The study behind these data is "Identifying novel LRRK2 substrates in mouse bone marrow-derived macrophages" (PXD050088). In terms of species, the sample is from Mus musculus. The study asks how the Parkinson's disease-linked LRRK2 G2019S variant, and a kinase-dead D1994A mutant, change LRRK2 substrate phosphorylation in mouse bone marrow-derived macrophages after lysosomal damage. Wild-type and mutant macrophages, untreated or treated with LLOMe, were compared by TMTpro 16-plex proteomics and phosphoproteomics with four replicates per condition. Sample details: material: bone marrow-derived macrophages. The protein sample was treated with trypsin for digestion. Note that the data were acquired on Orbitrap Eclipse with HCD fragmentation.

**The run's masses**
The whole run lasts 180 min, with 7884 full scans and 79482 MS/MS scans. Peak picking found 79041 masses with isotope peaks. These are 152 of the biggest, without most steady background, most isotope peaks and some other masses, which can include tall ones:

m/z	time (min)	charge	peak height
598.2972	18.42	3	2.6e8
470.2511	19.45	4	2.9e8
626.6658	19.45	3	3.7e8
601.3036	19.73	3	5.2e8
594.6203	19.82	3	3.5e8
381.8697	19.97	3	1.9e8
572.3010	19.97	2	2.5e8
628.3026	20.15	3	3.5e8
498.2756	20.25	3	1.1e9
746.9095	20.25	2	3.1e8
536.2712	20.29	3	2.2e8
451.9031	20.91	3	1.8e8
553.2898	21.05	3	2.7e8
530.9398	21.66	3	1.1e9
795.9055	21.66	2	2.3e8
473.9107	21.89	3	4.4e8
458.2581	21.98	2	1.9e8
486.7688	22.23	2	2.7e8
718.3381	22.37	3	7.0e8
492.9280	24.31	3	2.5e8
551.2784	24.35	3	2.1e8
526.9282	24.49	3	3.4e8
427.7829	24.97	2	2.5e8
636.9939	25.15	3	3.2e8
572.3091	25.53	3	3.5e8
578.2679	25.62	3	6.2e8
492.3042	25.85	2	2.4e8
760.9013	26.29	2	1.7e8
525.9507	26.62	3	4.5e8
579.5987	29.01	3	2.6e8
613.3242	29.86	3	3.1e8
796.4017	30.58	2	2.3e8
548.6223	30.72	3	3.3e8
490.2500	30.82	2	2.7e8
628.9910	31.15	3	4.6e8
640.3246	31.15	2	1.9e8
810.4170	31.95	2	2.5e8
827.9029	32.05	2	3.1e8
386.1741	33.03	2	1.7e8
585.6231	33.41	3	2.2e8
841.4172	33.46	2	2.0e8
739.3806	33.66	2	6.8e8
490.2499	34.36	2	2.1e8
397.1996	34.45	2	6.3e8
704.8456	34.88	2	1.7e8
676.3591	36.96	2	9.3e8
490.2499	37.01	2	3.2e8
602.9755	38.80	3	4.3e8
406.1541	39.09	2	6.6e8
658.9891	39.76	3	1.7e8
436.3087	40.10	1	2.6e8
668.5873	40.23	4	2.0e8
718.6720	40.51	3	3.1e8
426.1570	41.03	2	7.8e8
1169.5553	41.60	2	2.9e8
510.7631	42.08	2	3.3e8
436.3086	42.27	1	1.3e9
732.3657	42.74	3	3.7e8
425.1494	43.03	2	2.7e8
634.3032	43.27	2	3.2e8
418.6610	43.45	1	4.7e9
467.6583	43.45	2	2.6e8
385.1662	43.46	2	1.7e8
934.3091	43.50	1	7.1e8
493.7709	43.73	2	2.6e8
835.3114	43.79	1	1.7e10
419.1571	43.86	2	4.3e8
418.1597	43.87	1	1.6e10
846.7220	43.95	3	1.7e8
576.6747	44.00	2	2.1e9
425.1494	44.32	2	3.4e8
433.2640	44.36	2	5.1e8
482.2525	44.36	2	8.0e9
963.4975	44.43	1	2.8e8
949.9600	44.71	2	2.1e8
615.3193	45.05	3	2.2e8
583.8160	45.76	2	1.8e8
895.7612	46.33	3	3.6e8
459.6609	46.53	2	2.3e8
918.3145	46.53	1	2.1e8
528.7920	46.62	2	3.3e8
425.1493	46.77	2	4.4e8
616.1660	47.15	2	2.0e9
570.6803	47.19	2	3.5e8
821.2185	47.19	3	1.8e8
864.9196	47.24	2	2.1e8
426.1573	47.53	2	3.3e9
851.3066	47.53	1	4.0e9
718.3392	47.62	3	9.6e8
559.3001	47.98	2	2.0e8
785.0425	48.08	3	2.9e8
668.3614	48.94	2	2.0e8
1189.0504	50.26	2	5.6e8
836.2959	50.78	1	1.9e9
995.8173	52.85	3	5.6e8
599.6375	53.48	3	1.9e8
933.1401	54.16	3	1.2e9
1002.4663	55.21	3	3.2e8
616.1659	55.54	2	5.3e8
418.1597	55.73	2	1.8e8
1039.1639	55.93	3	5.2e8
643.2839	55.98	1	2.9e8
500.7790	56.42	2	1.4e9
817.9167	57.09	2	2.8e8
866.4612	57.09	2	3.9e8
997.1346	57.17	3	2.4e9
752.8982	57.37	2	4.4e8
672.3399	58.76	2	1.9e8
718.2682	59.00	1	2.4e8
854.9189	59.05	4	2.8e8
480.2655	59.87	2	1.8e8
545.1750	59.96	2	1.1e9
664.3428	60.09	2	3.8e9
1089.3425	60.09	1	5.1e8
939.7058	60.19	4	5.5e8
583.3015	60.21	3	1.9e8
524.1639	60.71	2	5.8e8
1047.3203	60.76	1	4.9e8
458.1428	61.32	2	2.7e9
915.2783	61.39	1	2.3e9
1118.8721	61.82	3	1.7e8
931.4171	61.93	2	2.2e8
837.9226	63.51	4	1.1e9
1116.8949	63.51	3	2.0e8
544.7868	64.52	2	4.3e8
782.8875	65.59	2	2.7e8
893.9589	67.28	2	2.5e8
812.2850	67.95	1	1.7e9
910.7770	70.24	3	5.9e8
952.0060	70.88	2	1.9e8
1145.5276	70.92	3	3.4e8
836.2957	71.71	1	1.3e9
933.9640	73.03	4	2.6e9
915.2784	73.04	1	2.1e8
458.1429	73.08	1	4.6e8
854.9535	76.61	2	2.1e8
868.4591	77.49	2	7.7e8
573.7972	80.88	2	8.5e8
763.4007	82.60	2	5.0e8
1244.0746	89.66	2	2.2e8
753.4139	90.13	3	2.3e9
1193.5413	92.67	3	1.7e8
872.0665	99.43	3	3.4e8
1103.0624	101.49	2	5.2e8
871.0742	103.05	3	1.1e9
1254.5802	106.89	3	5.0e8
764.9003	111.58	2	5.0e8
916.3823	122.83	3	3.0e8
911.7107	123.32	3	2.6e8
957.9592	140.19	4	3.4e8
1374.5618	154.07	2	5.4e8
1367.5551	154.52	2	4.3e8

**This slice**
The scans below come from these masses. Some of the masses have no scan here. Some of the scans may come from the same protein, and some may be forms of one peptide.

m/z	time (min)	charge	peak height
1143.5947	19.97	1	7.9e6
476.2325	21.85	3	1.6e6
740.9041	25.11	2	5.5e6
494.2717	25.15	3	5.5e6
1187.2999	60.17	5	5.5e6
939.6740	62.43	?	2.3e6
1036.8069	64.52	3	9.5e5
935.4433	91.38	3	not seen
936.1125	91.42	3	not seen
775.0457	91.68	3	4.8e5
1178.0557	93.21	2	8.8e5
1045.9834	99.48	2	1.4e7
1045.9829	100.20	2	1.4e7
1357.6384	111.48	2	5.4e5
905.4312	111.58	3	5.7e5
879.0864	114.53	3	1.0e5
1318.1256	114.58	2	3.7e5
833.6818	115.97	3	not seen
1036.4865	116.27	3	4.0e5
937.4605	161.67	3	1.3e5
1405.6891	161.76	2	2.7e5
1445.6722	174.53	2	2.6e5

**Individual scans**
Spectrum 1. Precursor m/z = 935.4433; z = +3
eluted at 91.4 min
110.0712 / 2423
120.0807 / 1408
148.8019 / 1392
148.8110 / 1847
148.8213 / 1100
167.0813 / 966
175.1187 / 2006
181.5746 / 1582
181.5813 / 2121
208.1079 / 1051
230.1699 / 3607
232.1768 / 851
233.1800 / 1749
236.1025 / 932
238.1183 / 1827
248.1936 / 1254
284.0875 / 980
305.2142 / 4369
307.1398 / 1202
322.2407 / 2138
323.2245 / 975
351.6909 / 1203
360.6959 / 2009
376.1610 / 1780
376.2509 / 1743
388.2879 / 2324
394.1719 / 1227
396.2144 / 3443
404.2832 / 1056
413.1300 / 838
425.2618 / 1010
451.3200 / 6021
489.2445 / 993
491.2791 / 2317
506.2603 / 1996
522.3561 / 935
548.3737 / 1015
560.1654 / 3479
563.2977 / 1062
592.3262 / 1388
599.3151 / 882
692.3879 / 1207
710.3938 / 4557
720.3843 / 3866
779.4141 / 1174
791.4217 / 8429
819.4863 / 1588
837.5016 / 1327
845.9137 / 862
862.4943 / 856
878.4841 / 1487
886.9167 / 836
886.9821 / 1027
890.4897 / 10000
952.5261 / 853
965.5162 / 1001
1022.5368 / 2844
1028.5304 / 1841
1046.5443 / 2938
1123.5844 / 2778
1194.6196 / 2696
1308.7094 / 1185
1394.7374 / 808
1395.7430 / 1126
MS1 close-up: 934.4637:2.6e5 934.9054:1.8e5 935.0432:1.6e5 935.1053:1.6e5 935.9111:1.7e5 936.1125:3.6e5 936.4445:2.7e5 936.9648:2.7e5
Top hit: (+304.21)-ADTQAVSS(+79.97)PASLATGSVS(+79.97)PSTHLR (0.80) or (+304.21)-ADTQAVS(+79.97)SPASLATGSVS(+79.97)PSTHLR (0.15)
Protein: Ribosomal protein S6 kinase delta-1 (Rps6kc1, Q8BLK9)
Ion assignments (best match):
175.1187 → y(1)+
425.2618 → y(3)+
710.3938 → y(6)+
376.2509 → b(1)+
491.2791 → b(2)+
592.3262 → b(3)+
720.3843 → b(4)+
791.4217 → b(5)+
890.4897 → b(6)+
692.3879 → y(6)-H2O+
779.4141 → y(7)-H3PO4+
878.4841 → y(8)-H3PO4+
965.5162 → y(9)-H3PO4+
1022.5368 → y(10)-H3PO4+
1123.5844 → y(11)-H3PO4+
1194.6196 → y(12)-H3PO4+
1394.7374 → y(14)-H3PO4+
1046.5443 → b(8)-H3PO4+
862.4943 → a(6)+
110.0712 → H immonium
305.2142 → intact tag
1395.7430 → y(14)-H3PO4+ M+1

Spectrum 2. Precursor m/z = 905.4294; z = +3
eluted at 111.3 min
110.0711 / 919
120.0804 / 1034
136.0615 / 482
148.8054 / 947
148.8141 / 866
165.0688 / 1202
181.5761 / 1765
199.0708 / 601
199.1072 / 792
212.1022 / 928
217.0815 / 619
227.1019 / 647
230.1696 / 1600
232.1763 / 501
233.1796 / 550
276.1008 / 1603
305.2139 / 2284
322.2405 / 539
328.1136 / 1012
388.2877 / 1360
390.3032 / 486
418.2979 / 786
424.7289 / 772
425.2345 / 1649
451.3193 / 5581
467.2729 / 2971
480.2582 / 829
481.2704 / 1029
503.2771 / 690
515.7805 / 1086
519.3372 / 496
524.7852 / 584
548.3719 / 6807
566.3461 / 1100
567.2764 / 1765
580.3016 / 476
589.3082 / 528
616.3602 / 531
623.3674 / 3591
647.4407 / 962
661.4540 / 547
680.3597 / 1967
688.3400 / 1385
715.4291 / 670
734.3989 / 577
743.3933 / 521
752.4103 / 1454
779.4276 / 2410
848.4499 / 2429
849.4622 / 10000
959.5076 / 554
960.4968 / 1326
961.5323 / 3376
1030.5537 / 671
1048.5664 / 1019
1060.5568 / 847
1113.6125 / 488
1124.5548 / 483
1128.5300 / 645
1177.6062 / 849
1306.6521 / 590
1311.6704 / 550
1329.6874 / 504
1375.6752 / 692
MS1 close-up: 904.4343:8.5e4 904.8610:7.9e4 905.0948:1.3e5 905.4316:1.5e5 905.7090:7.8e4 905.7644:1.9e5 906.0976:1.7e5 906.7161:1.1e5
Top hit: (+304.21)-M(+15.99)DLVS(+79.97)LSEESVM(+15.99)QPEGDK(+304.21) (0.99)
Protein: Ribosomal protein S6 kinase delta-1 (Rps6kc1, Q8BLK9)
Ion assignments:
451.3193 → y(1)+
566.3461 → y(2)+
623.3674 → y(3)+
752.4103 → y(4)+
849.4622 → y(5)+
425.2345 → y(5)++
1124.5548 → y(7)+
567.2764 → b(2)+
680.3597 → b(3)+
779.4276 → b(4)+
734.3989 → y(4)-H2O+
959.5076 → y(6)-H2O+
960.4968 → y(6)-NH3+
480.2582 → y(6)-H2O++
1060.5568 → y(7)-CH4SO+
503.2771 → b(2)-CH4SO+
616.3602 → b(3)-CH4SO+
715.4291 → b(4)-CH4SO+
848.4499 → b(5)-H3PO4+
961.5323 → b(6)-H3PO4+
1048.5664 → b(7)-H3PO4+
1128.5300 → b(7)-H2O+
1177.6062 → b(8)-H3PO4+
1306.6521 → b(9)-H3PO4+
199.0708 → int SE-H2O
199.1072 → int PE-CO
217.0815 → int SE
227.1019 → int PE
276.1008 → int M(+15.99)Q
305.2139 → intact tag

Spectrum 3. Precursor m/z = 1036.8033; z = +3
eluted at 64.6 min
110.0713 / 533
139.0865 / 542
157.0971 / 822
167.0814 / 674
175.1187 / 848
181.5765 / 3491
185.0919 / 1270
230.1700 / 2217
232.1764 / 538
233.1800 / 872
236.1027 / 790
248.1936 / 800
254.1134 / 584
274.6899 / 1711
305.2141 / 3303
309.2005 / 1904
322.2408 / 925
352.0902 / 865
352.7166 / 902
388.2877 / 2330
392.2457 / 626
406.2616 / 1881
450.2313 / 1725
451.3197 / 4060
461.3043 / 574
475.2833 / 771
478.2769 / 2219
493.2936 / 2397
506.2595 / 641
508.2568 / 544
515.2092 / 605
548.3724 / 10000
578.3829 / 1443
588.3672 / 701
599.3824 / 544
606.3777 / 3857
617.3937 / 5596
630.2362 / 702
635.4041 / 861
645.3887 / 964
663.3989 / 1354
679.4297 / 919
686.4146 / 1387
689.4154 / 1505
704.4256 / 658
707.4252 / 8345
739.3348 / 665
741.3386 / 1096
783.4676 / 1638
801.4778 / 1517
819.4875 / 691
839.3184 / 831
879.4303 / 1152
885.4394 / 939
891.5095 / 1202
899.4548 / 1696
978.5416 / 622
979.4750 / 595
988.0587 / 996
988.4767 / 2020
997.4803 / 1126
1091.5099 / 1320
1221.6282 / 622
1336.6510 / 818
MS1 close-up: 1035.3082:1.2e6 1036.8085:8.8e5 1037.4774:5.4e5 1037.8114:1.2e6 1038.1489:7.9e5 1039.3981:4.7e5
Top hit: (+304.21)-TSLTPSSQDDSNQEDDGQPSS(+79.97)PK(+304.21) (0.85)
Protein: Ribosomal protein S6 kinase delta-1 (Rps6kc1, Q8BLK9)
Ion assignments:
451.3197 → y(1)+
548.3724 → y(2)+
274.6899 → y(2)++
899.4548 → y(5)+
450.2313 → y(5)++
406.2616 → b(1)+
493.2936 → b(2)+
606.3777 → b(3)+
707.4252 → b(4)+
891.5095 → b(6)+
978.5416 → b(7)+
1221.6282 → b(9)+
1336.6510 → b(10)+
617.3937 → y(3)-H3PO4+
309.2005 → y(3)-H3PO4++
704.4256 → y(4)-H3PO4+
352.7166 → y(4)-H3PO4++
801.4778 → y(5)-H3PO4+
475.2833 → b(2)-H2O+
588.3672 → b(3)-H2O+
689.4154 → b(4)-H2O+
578.3829 → a(3)+
679.4297 → a(4)+
157.0971 → int PS-CO
167.0814 → int PS-H2O
185.0919 → int PS
352.0902 → int PSS(+79.97)
515.2092 → int PSSQD
630.2362 → int PSSQDD
305.2141 → intact tag

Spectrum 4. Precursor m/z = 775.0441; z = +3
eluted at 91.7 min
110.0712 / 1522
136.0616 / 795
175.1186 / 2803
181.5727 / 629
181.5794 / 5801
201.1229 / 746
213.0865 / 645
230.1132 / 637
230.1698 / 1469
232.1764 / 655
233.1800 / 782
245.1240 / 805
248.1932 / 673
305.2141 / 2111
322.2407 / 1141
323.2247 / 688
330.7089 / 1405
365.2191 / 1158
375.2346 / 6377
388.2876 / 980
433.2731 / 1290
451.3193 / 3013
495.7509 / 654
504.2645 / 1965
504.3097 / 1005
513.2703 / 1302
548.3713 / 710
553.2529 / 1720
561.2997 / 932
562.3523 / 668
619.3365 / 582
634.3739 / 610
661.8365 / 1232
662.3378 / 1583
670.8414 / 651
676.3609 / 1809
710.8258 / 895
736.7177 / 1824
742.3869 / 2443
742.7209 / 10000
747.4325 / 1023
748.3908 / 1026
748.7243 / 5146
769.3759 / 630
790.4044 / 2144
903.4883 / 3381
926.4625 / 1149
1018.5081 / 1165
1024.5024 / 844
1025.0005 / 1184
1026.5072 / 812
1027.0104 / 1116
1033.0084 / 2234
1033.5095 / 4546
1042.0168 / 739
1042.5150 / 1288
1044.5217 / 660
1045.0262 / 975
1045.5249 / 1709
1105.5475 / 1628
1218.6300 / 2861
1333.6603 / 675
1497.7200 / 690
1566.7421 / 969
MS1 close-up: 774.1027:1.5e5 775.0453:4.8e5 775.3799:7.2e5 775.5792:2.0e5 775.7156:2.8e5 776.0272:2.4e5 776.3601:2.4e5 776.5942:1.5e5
Top hit: (+304.21)-GAARS(+79.97)YDLSDITQADLSR (0.98)
Protein: Leucine-rich repeat and calponin homology domain-containing protein 4 (Lrch4, Q921G6)
Ion assignments:
175.1186 → y(1)+
375.2346 → y(3)+
561.2997 → y(5)+
790.4044 → y(7)+
903.4883 → y(8)+
1018.5081 → y(9)+
1105.5475 → y(10)+
1218.6300 → y(11)+
1333.6603 → y(12)+
433.2731 → b(2)+
504.3097 → b(3)+
330.7089 → b(4)++
553.2529 → b(7)++
710.8258 → b(10)++
245.1240 → y(2)-NH3+
365.2191 → b(5)-H3PO4++
504.2645 → b(7)-H3PO4++
661.8365 → b(10)-H3PO4++
742.3869 → parent-H3PO4+++
769.3759 → parent-NH3+++
305.2141 → intact tag
662.3378 → b(10)-H3PO4++ M+1

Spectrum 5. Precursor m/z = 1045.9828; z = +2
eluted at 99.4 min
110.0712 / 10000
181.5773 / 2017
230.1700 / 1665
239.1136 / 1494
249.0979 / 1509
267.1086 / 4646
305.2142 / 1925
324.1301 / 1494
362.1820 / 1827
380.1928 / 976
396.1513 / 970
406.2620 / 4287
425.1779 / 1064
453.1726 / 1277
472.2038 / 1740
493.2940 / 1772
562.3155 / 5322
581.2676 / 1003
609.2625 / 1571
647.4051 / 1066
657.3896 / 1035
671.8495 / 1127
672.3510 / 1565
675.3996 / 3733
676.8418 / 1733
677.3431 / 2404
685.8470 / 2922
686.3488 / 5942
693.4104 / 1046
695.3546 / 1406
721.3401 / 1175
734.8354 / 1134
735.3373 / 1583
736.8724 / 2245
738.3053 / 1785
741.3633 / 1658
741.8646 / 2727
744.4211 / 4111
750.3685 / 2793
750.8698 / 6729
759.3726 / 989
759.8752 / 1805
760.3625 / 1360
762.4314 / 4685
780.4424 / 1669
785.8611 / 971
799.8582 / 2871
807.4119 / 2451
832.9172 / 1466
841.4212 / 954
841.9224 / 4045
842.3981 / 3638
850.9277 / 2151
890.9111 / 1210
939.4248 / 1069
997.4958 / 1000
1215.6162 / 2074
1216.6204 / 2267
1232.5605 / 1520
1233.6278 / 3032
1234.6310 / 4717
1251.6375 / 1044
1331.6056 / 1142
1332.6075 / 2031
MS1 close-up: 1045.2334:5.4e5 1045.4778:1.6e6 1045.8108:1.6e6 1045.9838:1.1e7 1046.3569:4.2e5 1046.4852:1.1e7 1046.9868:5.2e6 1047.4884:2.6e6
Top hit: (+304.21)-TSSISPS(+79.97)TGEHELSAGF (0.45) or (+304.21)-TSSIS(+79.97)PSTGEHELSAGF (0.20) or (+304.21)-TSSISPST(+79.97)GEHELSAGF (0.20) or (+304.21)-TSS(+79.97)ISPSTGEHELSAGF (0.10)
Protein: C-C chemokine receptor type 1 (Ccr1, P51675)
Ion assignments (best match):
760.3625 → y(7)+
406.2620 → b(1)+
493.2940 → b(2)+
693.4104 → b(4)+
780.4424 → b(5)+
1331.6056 → b(10)+
734.8354 → b(11)++
562.3155 → b(3)-H2O+
675.3996 → b(4)-H2O+
762.4314 → b(5)-H2O+
1233.6278 → b(10)-H3PO4+
685.8470 → b(11)-H3PO4++
750.3685 → b(12)-H3PO4++
324.1301 → int GEH
362.1820 → int HEL-H2O
380.1928 → int HEL
396.1513 → int EHE
425.1779 → int TGEH
453.1726 → int GEHE
110.0712 → H immonium
305.2142 → intact tag
735.3373 → b(11)++ M+1

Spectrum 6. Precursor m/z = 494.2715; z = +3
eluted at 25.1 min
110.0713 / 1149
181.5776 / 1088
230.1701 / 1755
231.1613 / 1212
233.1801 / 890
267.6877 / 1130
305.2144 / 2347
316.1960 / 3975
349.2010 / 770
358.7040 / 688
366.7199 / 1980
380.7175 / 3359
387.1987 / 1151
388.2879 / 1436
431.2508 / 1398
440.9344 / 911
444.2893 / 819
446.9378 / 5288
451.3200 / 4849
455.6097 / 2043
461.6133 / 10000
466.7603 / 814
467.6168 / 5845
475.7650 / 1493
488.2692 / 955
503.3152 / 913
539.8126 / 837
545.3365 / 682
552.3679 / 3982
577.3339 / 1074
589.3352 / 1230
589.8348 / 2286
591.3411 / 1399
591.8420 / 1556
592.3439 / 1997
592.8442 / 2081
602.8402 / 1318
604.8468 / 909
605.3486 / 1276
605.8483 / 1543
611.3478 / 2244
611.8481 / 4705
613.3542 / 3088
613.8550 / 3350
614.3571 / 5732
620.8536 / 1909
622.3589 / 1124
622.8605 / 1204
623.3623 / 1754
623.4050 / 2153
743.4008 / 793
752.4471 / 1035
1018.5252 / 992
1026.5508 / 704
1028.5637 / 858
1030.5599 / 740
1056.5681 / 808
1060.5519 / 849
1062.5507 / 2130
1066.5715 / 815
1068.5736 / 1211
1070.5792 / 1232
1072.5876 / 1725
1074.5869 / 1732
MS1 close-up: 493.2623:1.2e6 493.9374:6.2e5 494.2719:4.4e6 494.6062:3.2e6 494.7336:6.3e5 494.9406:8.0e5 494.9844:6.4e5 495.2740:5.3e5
Top hit: (+304.21)-RTS(+79.97)EATK(+304.21) (0.98)
Protein: Coatomer subunit delta (Arcn1, Q5XJY5)
Ion assignments:
451.3200 → y(1)+
552.3679 → y(2)+
623.4050 → y(3)+
752.4471 → y(4)+
231.1613 → b(1)++
545.3365 → b(2)-NH3+
316.1960 → b(3)-H3PO4++
380.7175 → b(4)-H3PO4++
466.7603 → b(6)-H3PO4++
461.6133 → parent-H3PO4+++
488.2692 → parent-H2O+++
305.2144 → intact tag

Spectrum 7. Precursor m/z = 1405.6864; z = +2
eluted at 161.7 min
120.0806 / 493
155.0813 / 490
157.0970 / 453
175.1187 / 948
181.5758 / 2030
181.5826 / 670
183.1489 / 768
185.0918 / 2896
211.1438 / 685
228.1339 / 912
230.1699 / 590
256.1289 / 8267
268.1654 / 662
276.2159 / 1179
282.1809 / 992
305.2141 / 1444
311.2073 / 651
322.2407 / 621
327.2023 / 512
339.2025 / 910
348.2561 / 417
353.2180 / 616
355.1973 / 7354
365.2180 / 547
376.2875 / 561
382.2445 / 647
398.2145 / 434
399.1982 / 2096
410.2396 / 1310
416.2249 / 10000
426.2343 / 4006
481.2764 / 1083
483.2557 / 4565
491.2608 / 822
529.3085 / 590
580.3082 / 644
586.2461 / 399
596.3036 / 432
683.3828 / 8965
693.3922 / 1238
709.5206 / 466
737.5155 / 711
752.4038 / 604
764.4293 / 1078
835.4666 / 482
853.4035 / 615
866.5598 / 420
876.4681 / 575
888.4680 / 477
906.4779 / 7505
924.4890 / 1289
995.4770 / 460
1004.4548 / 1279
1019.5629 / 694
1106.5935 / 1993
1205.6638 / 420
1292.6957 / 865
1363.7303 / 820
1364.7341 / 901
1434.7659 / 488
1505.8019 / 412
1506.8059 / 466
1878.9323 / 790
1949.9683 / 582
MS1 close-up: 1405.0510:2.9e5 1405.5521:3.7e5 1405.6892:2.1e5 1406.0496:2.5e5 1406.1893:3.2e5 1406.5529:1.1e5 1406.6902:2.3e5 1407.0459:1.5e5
Top hit: (+42.01)-AAAVAGPLAAGGEEAAASVSLPGS(+79.97)PGLPGSR (0.99)
Protein: Leucine-rich repeat and calponin homology domain-containing protein 4 (Lrch4, Q921G6)
Ion assignments:
175.1187 → y(1)+
416.2249 → y(4)+
529.3085 → y(5)+
683.3828 → y(7)+
1004.4548 → y(10)+
185.0918 → b(2)+
256.1289 → b(3)+
355.1973 → b(4)+
426.2343 → b(5)+
483.2557 → b(6)+
580.3082 → b(7)+
693.3922 → b(8)+
764.4293 → b(9)+
835.4666 → b(10)+
398.2145 → y(4)-H2O+
399.1982 → y(4)-NH3+
752.4038 → y(8)-H3PO4+
906.4779 → y(10)-H3PO4+
1019.5629 → y(11)-H3PO4+
1106.5935 → y(12)-H3PO4+
1205.6638 → y(13)-H3PO4+
1292.6957 → y(14)-H3PO4+
1363.7303 → y(15)-H3PO4+
1434.7659 → y(16)-H3PO4+
1505.8019 → y(17)-H3PO4+
157.0970 → a(2)+
228.1339 → a(3)+
327.2023 → a(4)+
155.0813 → int GP
183.1489 → int PL-CO
211.1438 → int PL
268.1654 → int GPL
282.1809 → int PLA
339.2025 → int AGPL
353.2180 → int PLAA
365.2180 → int PGLP
410.2396 → int PLAAG
1364.7341 → y(15)-H3PO4+ M+1
1506.8059 → y(17)-H3PO4+ M+1

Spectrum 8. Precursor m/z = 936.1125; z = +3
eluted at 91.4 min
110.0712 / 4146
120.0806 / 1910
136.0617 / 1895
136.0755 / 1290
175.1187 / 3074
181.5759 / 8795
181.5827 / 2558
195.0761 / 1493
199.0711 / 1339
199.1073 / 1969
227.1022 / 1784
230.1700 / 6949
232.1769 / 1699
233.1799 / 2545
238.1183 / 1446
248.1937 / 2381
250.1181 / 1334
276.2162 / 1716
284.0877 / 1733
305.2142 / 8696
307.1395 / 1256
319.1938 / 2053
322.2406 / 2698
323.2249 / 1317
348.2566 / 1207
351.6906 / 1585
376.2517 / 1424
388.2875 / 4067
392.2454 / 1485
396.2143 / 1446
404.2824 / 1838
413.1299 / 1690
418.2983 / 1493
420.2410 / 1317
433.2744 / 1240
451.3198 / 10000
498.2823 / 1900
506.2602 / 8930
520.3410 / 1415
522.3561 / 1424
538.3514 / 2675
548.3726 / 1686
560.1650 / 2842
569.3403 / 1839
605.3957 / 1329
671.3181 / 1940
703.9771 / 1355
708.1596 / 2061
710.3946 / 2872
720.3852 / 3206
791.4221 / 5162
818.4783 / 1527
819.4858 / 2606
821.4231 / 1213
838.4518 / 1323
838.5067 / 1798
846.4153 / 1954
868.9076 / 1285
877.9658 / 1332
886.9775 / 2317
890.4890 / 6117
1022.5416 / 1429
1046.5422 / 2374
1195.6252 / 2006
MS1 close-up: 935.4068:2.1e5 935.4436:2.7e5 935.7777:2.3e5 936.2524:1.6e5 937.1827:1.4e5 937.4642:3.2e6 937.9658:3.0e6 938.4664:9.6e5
Top hit: (+304.21)-ADTQAVSS(+79.97)PASLATGSVS(+79.97)PSTHLR with an M+2 precursor (0.40) or (+304.21)-ADTQAVSS(+79.97)PASLATGS(+79.97)VSPSTHLR with an M+2 precursor (0.10) or (+304.21)-ADTQAVS(+79.97)SPASLATGSVS(+79.97)PSTHLR with an M+2 precursor (0.10)
Protein: Ribosomal protein S6 kinase delta-1 (Rps6kc1, Q8BLK9), if the peptide is right
Ion assignments (best match):
175.1187 → y(1)+
710.3946 → y(6)+
376.2517 → b(1)+
720.3852 → b(4)+
791.4221 → b(5)+
890.4890 → b(6)+
1022.5416 → y(10)-H3PO4+
1046.5422 → b(8)-H3PO4+
348.2566 → a(1)+
110.0712 → H immonium
305.2142 → intact tag

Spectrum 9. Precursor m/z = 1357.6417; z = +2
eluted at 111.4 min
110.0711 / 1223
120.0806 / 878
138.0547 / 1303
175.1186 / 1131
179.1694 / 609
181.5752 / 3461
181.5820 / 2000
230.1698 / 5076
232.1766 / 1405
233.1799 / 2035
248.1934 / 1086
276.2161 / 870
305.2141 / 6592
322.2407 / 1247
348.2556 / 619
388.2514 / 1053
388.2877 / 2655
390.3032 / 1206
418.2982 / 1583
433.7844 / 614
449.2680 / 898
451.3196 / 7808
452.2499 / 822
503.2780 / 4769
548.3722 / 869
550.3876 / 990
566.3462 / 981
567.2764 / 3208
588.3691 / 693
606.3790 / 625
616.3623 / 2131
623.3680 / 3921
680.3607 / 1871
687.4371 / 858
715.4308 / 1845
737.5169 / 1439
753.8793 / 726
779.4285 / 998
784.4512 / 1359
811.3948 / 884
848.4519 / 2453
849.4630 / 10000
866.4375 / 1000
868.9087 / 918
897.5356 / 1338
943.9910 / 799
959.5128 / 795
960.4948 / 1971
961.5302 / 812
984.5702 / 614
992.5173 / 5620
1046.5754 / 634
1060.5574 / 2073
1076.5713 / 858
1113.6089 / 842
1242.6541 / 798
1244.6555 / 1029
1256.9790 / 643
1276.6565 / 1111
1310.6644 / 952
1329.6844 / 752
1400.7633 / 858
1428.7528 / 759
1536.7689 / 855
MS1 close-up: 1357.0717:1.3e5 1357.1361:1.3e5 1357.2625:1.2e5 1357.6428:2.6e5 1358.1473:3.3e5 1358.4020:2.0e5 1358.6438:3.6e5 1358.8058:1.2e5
The same neutral mass as scan 2, at another charge and at about the same time. The peaks in common include scan 2's b(2)+, b(3)+, b(4)+, y(1)+, y(2)+, y(3)+ and y(5)+.
Top hit: (+304.21)-M(+15.99)DLVS(+79.97)LSEESVM(+15.99)QPEGDK(+304.21) (0.85) or (+304.21)-M(+15.99)DLVSLS(+79.97)EESVM(+15.99)QPEGDK(+304.21) (0.10)
Protein: Ribosomal protein S6 kinase delta-1 (Rps6kc1, Q8BLK9)
Ion assignments (best match):
451.3196 → y(1)+
566.3462 → y(2)+
623.3680 → y(3)+
849.4630 → y(5)+
1310.6644 → y(9)+
452.2499 → b(1)+
567.2764 → b(2)+
680.3607 → b(3)+
779.4285 → b(4)+
959.5128 → y(6)-H2O+
960.4948 → y(6)-NH3+
1060.5574 → y(7)-CH4SO+
503.2780 → b(2)-CH4SO+
616.3623 → b(3)-CH4SO+
715.4308 → b(4)-CH4SO+
848.4519 → b(5)-H3PO4+
961.5302 → b(6)-H3PO4+
305.2141 → intact tag

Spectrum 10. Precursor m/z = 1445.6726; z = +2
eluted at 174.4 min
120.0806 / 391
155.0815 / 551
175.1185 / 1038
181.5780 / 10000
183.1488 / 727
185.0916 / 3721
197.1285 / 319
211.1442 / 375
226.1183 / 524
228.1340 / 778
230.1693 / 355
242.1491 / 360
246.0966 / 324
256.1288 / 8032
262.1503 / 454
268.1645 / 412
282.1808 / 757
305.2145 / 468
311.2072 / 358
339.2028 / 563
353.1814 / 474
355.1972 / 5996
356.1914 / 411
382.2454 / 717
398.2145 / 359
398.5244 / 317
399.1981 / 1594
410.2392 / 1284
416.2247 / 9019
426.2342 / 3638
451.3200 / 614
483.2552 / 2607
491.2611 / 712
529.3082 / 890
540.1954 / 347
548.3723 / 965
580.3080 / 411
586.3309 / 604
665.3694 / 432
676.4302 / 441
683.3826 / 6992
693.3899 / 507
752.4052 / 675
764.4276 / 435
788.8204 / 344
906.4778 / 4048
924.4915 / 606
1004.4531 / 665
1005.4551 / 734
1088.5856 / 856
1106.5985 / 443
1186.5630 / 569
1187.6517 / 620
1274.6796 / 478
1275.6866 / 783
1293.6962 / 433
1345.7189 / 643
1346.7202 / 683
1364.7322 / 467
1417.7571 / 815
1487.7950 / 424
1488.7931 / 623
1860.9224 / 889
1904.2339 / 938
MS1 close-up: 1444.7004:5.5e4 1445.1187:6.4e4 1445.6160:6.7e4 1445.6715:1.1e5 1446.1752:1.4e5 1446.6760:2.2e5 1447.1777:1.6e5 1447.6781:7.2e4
Against scan 7, the neutral mass is about 79.97 Da heavier. The peaks in common include that scan's b(7)+, b(8)+, b(9)+, y(1)+, y(4)+, y(5)+, y(7)+ and y(10)+.
Top hit: (+42.01)-AAAVAGPLAAGGEEAAAS(+79.97)VSLPGS(+79.97)PGLPGSR (0.60) or (+42.01)-AAAVAGPLAAGGEEAAASVS(+79.97)LPGS(+79.97)PGLPGSR (0.40)
Protein: Leucine-rich repeat and calponin homology domain-containing protein 4 (Lrch4, Q921G6)
Ion assignments (best match):
175.1185 → y(1)+
262.1503 → y(2)+
416.2247 → y(4)+
529.3082 → y(5)+
586.3309 → y(6)+
683.3826 → y(7)+
1004.4531 → y(10)+
185.0916 → b(2)+
256.1288 → b(3)+
355.1972 → b(4)+
426.2342 → b(5)+
483.2552 → b(6)+
580.3080 → b(7)+
693.3899 → b(8)+
764.4276 → b(9)+
398.2145 → y(4)-H2O+
399.1981 → y(4)-NH3+
665.3694 → y(7)-H2O+
752.4052 → y(8)-H3PO4+
906.4778 → y(10)-H3PO4+
1106.5985 → y(12)-H3PO4+
1186.5630 → y(12)-H2O+
228.1340 → a(3)+
155.0815 → int GP
183.1488 → int PL-CO
211.1442 → int PL
226.1183 → int AGP
242.1491 → int AAV
268.1645 → int GPL
282.1808 → int PLA
339.2028 → int AGPL
410.2392 → int PLAAG
1005.4551 → y(10)+ M+1

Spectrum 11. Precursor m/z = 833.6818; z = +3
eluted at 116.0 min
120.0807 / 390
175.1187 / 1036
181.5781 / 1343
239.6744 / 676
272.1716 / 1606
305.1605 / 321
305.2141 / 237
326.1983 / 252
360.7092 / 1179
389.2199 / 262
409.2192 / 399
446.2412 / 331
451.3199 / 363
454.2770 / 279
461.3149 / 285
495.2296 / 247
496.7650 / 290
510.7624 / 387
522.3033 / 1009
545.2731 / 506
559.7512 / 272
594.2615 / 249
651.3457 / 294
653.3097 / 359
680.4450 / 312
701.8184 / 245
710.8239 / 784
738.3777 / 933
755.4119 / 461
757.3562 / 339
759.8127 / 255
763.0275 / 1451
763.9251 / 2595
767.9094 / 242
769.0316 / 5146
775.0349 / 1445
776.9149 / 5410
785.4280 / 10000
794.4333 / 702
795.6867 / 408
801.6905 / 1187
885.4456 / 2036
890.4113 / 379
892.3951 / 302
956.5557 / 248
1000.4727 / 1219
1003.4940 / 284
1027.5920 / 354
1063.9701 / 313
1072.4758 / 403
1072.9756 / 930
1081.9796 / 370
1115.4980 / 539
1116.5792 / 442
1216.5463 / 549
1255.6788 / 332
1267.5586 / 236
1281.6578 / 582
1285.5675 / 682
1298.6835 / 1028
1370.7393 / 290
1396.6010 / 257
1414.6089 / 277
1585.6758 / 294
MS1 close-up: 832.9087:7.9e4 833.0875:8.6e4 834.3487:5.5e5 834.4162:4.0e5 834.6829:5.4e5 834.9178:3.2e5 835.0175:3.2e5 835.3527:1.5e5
Top hit: (+304.21)-RWS(+79.97)GNES(+79.97)TDDFSELSFR with an M+2 precursor (0.80) or (+304.21)-RWS(+79.97)GN(+0.98)ES(+79.97)TDDFSELSFR with an M+1 precursor (0.10)
Protein: Leucine-rich repeat and calponin homology domain-containing protein 4 (Lrch4, Q921G6)
Ion assignments (best match):
175.1187 → y(1)+
409.2192 → y(3)+
522.3033 → y(4)+
651.3457 → y(5)+
738.3777 → y(6)+
885.4456 → y(7)+
1000.4727 → y(8)+
1115.4980 → y(9)+
1216.5463 → y(10)+
461.3149 → b(1)+
305.1605 → y(2)-NH3+
1285.5675 → y(11)-H3PO4+
1414.6089 → y(12)-H3PO4+
1585.6758 → y(14)-H3PO4+
120.0807 → F immonium
305.2141 → intact tag

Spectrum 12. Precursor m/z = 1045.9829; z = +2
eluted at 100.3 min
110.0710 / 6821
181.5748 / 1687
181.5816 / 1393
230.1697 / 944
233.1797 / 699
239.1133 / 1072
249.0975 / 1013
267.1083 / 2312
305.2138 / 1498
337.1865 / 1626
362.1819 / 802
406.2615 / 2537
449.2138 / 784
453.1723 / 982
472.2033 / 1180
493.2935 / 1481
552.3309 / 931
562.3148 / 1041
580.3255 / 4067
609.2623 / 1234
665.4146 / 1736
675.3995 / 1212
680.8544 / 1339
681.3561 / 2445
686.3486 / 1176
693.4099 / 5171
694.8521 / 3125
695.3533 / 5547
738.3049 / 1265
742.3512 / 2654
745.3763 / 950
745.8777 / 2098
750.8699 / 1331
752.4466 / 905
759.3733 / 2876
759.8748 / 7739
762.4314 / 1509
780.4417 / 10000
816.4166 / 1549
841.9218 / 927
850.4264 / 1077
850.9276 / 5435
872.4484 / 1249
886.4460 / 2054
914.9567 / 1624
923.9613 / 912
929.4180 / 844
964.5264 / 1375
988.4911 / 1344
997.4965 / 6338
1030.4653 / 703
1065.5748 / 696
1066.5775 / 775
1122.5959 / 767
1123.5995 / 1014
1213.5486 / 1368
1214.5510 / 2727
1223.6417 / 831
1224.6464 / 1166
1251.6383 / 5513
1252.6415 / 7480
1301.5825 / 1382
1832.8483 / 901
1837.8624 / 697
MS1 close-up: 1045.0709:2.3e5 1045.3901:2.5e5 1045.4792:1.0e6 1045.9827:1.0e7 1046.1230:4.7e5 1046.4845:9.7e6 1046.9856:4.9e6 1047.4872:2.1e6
Top hit: (+304.21)-TSSISPSTGEHELS(+79.97)AGF (0.99)
Protein: C-C chemokine receptor type 1 (Ccr1, P51675)
Ion assignments:
406.2615 → b(1)+
493.2935 → b(2)+
580.3255 → b(3)+
693.4099 → b(4)+
780.4417 → b(5)+
964.5264 → b(7)+
1065.5748 → b(8)+
1122.5959 → b(9)+
1251.6383 → b(10)+
694.8521 → b(11)++
759.3733 → b(12)++
742.3512 → y(7)-H3PO4+
1213.5486 → y(12)-H3PO4+
562.3148 → b(3)-H2O+
675.3995 → b(4)-H2O+
762.4314 → b(5)-H2O+
850.4264 → b(14)-H3PO4++
552.3309 → a(3)+
665.4146 → a(4)+
752.4466 → a(5)+
1223.6417 → a(10)+
453.1723 → int GEHE
472.2033 → int PSTGE
609.2623 → int PSTGEH
110.0710 → H immonium
305.2138 → intact tag
1066.5775 → b(8)+ M+1
1123.5995 → b(9)+ M+1
1224.6464 → a(10)+ M+1
1252.6415 → b(10)+ M+1

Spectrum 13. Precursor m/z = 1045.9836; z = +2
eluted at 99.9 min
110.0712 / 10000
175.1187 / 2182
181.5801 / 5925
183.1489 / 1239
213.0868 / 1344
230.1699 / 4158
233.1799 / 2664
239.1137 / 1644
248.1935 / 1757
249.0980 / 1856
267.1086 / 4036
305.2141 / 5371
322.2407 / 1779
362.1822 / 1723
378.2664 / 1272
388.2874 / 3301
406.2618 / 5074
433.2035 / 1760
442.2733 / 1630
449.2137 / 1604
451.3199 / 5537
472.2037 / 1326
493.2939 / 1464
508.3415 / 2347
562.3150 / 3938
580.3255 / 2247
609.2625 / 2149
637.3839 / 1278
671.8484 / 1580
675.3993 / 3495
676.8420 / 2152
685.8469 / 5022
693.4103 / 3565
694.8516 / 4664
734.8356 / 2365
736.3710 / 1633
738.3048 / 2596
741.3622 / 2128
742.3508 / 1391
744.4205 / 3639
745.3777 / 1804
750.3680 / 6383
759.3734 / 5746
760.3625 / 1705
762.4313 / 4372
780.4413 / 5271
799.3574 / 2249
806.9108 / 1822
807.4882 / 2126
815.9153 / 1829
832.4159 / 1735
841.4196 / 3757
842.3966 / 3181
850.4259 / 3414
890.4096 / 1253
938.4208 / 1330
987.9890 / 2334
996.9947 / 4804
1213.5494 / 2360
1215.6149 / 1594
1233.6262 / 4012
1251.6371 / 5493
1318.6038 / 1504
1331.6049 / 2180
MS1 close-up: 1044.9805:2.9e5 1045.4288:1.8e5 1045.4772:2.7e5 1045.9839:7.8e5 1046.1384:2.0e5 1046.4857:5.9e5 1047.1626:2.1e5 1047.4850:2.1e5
The same precursor as scan 12 and at about the same time. A modification may sit on another residue here, which would move the fragments between the two sites. Recurring here: that scan's b(1)+, b(2)+, b(3)+, b(4)+ and b(5)+.
Top hit: (+304.21)-TSSISPS(+79.97)TGEHELSAGF (0.65) or (+304.21)-TSSISPST(+79.97)GEHELSAGF (0.30)
Protein: C-C chemokine receptor type 1 (Ccr1, P51675)
Ion assignments (best match):
760.3625 → y(7)+
406.2618 → b(1)+
493.2939 → b(2)+
580.3255 → b(3)+
693.4103 → b(4)+
780.4413 → b(5)+
1331.6049 → b(10)+
734.8356 → b(11)++
799.3574 → b(12)++
742.3508 → y(7)-H2O+
1213.5494 → y(12)-H3PO4+
562.3150 → b(3)-H2O+
675.3993 → b(4)-H2O+
762.4313 → b(5)-H2O+
1233.6262 → b(10)-H3PO4+
685.8469 → b(11)-H3PO4++
750.3680 → b(12)-H3PO4++
806.9108 → b(13)-H3PO4++
850.4259 → b(14)-H3PO4++
890.4096 → b(14)-H2O++
378.2664 → a(1)+
996.9947 → parent-H3PO4++
239.1137 → int EH-CO
249.0980 → int EH-H2O
267.1086 → int EH
110.0712 → H immonium
305.2141 → intact tag

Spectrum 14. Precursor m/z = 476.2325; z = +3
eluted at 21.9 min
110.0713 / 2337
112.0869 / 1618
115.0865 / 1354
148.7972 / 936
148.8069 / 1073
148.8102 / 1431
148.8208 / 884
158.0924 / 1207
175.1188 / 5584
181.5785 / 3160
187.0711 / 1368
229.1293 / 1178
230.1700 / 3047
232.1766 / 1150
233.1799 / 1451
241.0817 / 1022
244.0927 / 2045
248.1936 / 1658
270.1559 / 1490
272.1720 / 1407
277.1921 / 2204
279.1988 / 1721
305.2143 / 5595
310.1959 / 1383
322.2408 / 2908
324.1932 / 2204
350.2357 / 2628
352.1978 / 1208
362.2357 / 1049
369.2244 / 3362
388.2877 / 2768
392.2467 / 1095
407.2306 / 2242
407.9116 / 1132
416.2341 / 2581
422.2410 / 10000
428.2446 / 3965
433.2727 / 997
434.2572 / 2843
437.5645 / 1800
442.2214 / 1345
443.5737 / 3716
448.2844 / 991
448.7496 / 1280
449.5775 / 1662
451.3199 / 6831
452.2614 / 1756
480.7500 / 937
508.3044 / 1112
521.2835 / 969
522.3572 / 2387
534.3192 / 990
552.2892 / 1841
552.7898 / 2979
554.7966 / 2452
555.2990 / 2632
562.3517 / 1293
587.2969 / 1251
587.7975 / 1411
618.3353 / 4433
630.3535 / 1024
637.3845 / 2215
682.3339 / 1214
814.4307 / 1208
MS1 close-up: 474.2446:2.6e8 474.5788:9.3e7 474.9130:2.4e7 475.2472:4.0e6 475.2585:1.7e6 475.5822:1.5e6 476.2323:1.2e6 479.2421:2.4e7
Top hit: (+304.21)-EGRPS(+79.97)M(+15.99)PPR (0.99)
Protein: Ribosomal protein S6 kinase delta-1 (Rps6kc1, Q8BLK9)
Ion assignments:
175.1188 → y(1)+
272.1720 → y(2)+
369.2244 → y(3)+
434.2572 → b(1)+
324.1932 → b(3)++
158.0924 → y(1)-NH3+
352.1978 → y(3)-NH3+
452.2614 → y(4)-CH4SO+
682.3339 → y(6)-H3PO4+
630.3535 → b(3)-NH3+
407.2306 → b(5)-H3PO4++
480.7500 → b(6)-H3PO4++
443.5737 → parent-H3PO4+++
112.0869 → R-NH3 immonium
305.2143 → intact tag

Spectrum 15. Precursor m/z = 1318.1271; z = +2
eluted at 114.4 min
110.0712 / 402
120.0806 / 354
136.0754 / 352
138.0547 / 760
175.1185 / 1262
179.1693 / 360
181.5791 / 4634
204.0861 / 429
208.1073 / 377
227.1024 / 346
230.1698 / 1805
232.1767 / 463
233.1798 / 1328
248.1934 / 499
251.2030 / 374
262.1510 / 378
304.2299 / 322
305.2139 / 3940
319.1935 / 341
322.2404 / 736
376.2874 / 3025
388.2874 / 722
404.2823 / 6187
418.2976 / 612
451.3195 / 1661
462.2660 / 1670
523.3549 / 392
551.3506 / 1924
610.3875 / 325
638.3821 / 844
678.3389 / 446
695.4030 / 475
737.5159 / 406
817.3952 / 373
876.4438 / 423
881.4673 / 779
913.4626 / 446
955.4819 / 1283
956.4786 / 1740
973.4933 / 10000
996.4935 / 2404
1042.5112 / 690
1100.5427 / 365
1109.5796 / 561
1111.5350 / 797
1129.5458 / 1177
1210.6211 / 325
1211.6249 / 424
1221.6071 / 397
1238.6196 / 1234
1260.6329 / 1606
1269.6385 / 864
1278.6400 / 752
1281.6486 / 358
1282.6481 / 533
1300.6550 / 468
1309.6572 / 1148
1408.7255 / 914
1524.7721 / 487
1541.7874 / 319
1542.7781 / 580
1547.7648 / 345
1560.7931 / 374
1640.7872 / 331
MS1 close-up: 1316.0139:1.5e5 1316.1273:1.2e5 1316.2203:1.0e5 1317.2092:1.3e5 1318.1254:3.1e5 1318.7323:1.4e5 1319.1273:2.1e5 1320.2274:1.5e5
Top hit: (+304.21)-VFSGGEDLEAVSS(+79.97)PPTSESLSR (0.98)
Protein: Ribosomal protein S6 kinase delta-1 (Rps6kc1, Q8BLK9)
Ion assignments:
175.1185 → y(1)+
262.1510 → y(2)+
462.2660 → y(4)+
678.3389 → y(6)+
876.4438 → y(8)+
973.4933 → y(9)+
404.2823 → b(1)+
551.3506 → b(2)+
638.3821 → b(3)+
695.4030 → b(4)+
881.4673 → b(6)+
996.4935 → b(7)+
1109.5796 → b(8)+
1238.6196 → b(9)+
1309.6572 → b(10)+
1408.7255 → b(11)+
955.4819 → y(9)-H2O+
1042.5112 → y(10)-H3PO4+
1129.5458 → y(11)-H3PO4+
1541.7874 → y(15)-H3PO4+
376.2874 → a(1)+
523.3549 → a(2)+
610.3875 → a(3)+
1210.6211 → a(9)+
120.0806 → F immonium
305.2139 → intact tag
1211.6249 → a(9)+ M+1
1542.7781 → y(15)-H3PO4+ M+1

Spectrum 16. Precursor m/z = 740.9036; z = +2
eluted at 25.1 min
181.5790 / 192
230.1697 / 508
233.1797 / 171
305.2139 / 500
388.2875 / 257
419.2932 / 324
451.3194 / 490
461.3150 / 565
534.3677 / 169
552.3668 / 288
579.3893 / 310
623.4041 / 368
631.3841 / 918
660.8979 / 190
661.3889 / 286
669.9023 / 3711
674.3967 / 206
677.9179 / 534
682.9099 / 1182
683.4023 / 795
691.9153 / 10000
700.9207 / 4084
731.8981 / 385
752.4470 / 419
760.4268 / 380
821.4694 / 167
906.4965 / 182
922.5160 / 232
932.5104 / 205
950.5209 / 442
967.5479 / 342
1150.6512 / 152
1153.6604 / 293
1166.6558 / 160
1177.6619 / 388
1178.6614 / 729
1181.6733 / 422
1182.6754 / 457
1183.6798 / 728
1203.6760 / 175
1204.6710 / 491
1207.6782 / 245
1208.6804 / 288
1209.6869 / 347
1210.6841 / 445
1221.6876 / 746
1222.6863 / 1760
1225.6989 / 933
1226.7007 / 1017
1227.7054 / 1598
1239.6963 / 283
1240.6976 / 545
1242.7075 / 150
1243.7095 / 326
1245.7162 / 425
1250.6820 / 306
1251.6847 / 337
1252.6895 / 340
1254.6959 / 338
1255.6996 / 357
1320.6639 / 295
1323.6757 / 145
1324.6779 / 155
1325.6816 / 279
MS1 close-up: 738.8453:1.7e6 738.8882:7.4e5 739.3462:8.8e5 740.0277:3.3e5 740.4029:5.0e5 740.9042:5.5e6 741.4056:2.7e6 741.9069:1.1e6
Same neutral mass as scan 6, at another charge and at about the same time. Shared peaks include that scan's y(1)+, y(2)+, y(3)+ and y(4)+.
Top hit: (+304.21)-RTS(+79.97)EATK(+304.21) (0.85) or (+304.21)-RT(+79.97)SEATK(+304.21) (0.15)
Protein: Coatomer subunit delta (Arcn1, Q5XJY5)
Ion assignments (best match):
451.3194 → y(1)+
552.3668 → y(2)+
623.4041 → y(3)+
752.4470 → y(4)+
461.3150 → b(1)+
821.4694 → y(5)-H3PO4+
922.5160 → y(6)-H3PO4+
631.3841 → b(3)-H3PO4+
760.4268 → b(4)-H3PO4+
932.5104 → b(6)-H3PO4+
534.3677 → a(2)+
691.9153 → parent-H3PO4++
731.8981 → parent-H2O++
305.2139 → intact tag

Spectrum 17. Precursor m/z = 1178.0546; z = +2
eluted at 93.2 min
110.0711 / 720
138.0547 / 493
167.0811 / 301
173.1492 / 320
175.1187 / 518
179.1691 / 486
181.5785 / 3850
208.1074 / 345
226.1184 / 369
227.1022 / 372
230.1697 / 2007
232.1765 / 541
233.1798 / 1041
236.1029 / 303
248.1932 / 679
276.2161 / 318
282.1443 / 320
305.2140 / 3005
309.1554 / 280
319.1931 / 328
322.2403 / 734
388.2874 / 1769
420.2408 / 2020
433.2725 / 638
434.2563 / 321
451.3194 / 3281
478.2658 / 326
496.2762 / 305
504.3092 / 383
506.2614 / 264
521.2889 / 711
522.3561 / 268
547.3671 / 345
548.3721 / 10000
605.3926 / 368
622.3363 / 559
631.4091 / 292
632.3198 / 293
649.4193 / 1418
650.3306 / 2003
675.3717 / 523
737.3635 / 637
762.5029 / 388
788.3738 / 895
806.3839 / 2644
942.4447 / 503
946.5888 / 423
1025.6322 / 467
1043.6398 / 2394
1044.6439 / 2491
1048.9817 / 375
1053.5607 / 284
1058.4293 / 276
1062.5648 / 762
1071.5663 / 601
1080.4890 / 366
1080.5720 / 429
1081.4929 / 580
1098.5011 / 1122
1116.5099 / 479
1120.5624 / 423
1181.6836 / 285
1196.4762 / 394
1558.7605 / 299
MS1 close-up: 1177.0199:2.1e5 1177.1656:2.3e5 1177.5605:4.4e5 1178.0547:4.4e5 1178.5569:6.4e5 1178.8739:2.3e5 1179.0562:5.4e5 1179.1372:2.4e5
Top hit: (+304.21)-DTESS(+79.97)PGSS(+79.97)PPSLTPK(+304.21) (0.85) or (+304.21)-DTESS(+79.97)PGS(+79.97)SPPSLTPK(+304.21) (0.10)
Protein: Tyrosine-protein kinase ABL1 (Abl1, P00520)
Ion assignments (best match):
451.3194 → y(1)+
548.3721 → y(2)+
649.4193 → y(3)+
762.5029 → y(4)+
946.5888 → y(6)+
1043.6398 → y(7)+
420.2408 → b(1)+
521.2889 → b(2)+
650.3306 → b(3)+
737.3635 → b(4)+
1058.4293 → b(7)+
631.4091 → y(3)-H2O+
1025.6322 → y(7)-H2O+
632.3198 → b(3)-H2O+
806.3839 → b(5)-H3PO4+
622.3363 → a(3)+
282.1443 → int PPS
496.2762 → int PPSLT
305.2140 → intact tag
1044.6439 → y(7)+ M+1

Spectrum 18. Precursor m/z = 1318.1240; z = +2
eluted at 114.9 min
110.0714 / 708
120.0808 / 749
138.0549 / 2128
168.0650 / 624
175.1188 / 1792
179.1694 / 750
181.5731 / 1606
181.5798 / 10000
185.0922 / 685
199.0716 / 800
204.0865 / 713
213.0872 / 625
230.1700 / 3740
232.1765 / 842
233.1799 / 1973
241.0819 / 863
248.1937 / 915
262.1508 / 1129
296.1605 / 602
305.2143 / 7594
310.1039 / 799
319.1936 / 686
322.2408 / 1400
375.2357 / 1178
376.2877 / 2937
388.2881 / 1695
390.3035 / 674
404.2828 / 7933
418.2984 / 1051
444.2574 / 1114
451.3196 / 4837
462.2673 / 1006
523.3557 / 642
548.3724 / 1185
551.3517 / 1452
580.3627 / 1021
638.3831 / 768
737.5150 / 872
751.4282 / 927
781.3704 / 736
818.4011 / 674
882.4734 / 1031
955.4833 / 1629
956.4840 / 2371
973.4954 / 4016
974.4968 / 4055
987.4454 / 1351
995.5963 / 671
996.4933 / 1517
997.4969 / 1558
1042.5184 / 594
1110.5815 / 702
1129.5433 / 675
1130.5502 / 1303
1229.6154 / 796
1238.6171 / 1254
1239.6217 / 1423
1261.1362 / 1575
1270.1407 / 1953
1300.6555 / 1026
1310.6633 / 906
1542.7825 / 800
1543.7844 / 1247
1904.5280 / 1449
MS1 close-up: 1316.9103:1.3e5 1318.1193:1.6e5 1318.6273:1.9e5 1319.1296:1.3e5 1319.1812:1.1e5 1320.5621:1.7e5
The same precursor as scan 15 and at about the same time. Recurring here: that scan's b(2)+, b(3)+, b(7)+, b(9)+, y(1)+, y(2)+, y(4)+ and y(9)+.
Top hit: (+304.21)-VFSGGEDLEAVSS(+79.97)PPTSESLSR (0.95)
Protein: Ribosomal protein S6 kinase delta-1 (Rps6kc1, Q8BLK9)
Ion assignments:
175.1188 → y(1)+
262.1508 → y(2)+
375.2357 → y(3)+
462.2673 → y(4)+
973.4954 → y(9)+
404.2828 → b(1)+
551.3517 → b(2)+
638.3831 → b(3)+
996.4933 → b(7)+
1238.6171 → b(9)+
444.2574 → y(4)-H2O+
955.4833 → y(9)-H2O+
1042.5184 → y(10)-H3PO4+
1129.5433 → y(11)-H3PO4+
376.2877 → a(1)+
523.3557 → a(2)+
296.1605 → int PPT
120.0808 → F immonium
305.2143 → intact tag
974.4968 → y(9)+ M+1
997.4969 → b(7)+ M+1
1239.6217 → b(9)+ M+1

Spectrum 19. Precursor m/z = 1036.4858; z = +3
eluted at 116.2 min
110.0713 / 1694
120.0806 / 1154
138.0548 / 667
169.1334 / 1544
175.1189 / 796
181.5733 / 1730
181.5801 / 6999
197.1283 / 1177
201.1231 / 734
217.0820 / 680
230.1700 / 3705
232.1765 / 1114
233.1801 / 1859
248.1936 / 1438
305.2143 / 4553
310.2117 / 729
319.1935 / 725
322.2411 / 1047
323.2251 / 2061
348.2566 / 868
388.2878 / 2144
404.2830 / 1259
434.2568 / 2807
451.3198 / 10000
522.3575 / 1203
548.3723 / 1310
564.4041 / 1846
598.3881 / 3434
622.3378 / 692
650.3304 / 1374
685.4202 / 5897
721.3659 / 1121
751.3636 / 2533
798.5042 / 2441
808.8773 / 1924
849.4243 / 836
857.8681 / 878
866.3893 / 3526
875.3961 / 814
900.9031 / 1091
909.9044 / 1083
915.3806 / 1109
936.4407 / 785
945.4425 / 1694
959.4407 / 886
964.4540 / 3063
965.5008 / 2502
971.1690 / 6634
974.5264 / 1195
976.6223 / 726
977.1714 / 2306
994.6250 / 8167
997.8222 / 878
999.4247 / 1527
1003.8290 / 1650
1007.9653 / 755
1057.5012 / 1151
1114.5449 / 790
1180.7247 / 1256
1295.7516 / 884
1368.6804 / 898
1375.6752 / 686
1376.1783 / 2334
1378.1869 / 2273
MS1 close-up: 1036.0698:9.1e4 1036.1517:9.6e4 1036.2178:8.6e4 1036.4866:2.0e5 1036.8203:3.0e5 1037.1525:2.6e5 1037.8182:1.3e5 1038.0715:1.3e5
Top hit: (+304.21)-ESEAQDS(+79.97)VSRGS(+79.97)DDSVPVISFK(+304.21) (0.60) or (+304.21)-ESEAQDSVS(+79.97)RGS(+79.97)DDSVPVISFK(+304.21) (0.20) or (+304.21)-ESEAQDS(+79.97)VS(+79.97)RGSDDSVPVISFK(+304.21) (0.15)
Protein: Ribosomal protein S6 kinase delta-1 (Rps6kc1, Q8BLK9)
Ion assignments (best match):
451.3198 → y(1)+
598.3881 → y(2)+
685.4202 → y(3)+
798.5042 → y(4)+
994.6250 → y(6)+
1180.7247 → y(8)+
1295.7516 → y(9)+
434.2568 → b(1)+
650.3304 → b(3)+
721.3659 → b(4)+
849.4243 → b(5)+
964.4540 → b(6)+
976.6223 → y(6)-H2O+
1375.6752 → b(10)-H3PO4+
857.8681 → b(13)-H3PO4++
915.3806 → b(14)-H3PO4++
622.3378 → a(3)+
1003.8290 → parent-H3PO4+++
310.2117 → int PVI
120.0806 → F immonium
305.2143 → intact tag

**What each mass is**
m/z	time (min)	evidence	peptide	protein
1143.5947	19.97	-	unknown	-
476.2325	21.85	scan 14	(+304.21)-EGRPS(+79.97)M(+15.99)PPR	Rps6kc1
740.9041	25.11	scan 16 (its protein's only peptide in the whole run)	(+304.21)-RTS(+79.97)EATK(+304.21) (site uncertain)	Arcn1 (rests on one peptide)
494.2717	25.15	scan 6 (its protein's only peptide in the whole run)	(+304.21)-RTS(+79.97)EATK(+304.21)	Arcn1 (rests on one peptide)
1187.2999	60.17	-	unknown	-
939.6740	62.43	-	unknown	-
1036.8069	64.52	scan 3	(+304.21)-TSLTPSSQDDSNQEDDGQPSS(+79.97)PK(+304.21)	Rps6kc1
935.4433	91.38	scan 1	(+304.21)-ADTQAVSS(+79.97)PASLATGSVS(+79.97)PSTHLR (site uncertain)	Rps6kc1
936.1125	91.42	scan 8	(+304.21)-ADTQAVSS(+79.97)PASLATGSVS(+79.97)PSTHLR with an M+2 precursor (only a guess)	Rps6kc1, if the peptide is right
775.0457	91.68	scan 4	(+304.21)-GAARS(+79.97)YDLSDITQADLSR	Lrch4
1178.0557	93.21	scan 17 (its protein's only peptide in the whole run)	(+304.21)-DTESS(+79.97)PGSS(+79.97)PPSLTPK(+304.21) (site uncertain)	Abl1 (rests on one peptide)
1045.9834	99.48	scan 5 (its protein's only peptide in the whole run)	(+304.21)-TSSISPS(+79.97)TGEHELSAGF (site uncertain)	Ccr1 (rests on one peptide)
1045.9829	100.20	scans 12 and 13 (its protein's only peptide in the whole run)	(+304.21)-TSSISPSTGEHELS(+79.97)AGF	Ccr1 (rests on one peptide)
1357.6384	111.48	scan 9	(+304.21)-M(+15.99)DLVS(+79.97)LSEESVM(+15.99)QPEGDK(+304.21) (site uncertain)	Rps6kc1
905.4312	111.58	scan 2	(+304.21)-M(+15.99)DLVS(+79.97)LSEESVM(+15.99)QPEGDK(+304.21)	Rps6kc1
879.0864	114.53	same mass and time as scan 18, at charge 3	(+304.21)-VFSGGEDLEAVSS(+79.97)PPTSESLSR	Rps6kc1
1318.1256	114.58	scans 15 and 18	(+304.21)-VFSGGEDLEAVSS(+79.97)PPTSESLSR	Rps6kc1
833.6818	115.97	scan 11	(+304.21)-RWS(+79.97)GNES(+79.97)TDDFSELSFR with an M+2 precursor (uncertain)	Lrch4
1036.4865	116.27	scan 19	(+304.21)-ESEAQDS(+79.97)VSRGS(+79.97)DDSVPVISFK(+304.21) (site uncertain)	Rps6kc1
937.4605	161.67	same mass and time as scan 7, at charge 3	(+42.01)-AAAVAGPLAAGGEEAAASVSLPGS(+79.97)PGLPGSR	Lrch4
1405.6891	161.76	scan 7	(+42.01)-AAAVAGPLAAGGEEAAASVSLPGS(+79.97)PGLPGSR	Lrch4
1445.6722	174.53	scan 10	(+42.01)-AAAVAGPLAAGGEEAAAS(+79.97)VSLPGS(+79.97)PGLPGSR (site uncertain)	Lrch4

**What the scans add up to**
- Scans 1, 2, 3, 9, 14, 15, 18 and 19: 6 peptides of Ribosomal protein S6 kinase delta-1 (Rps6kc1, Q8BLK9). These scans cover residues 431-439, 473-495, 523-586 and 647-668 of its 1056 residues. Scan 8 may belong here too.
- Scans 4, 7, 10 and 11: 3 peptides of Leucine-rich repeat and calponin homology domain-containing protein 4 (Lrch4, Q921G6). These scans cover residues 2-32, 60-77 and 311-327 of its 680 residues.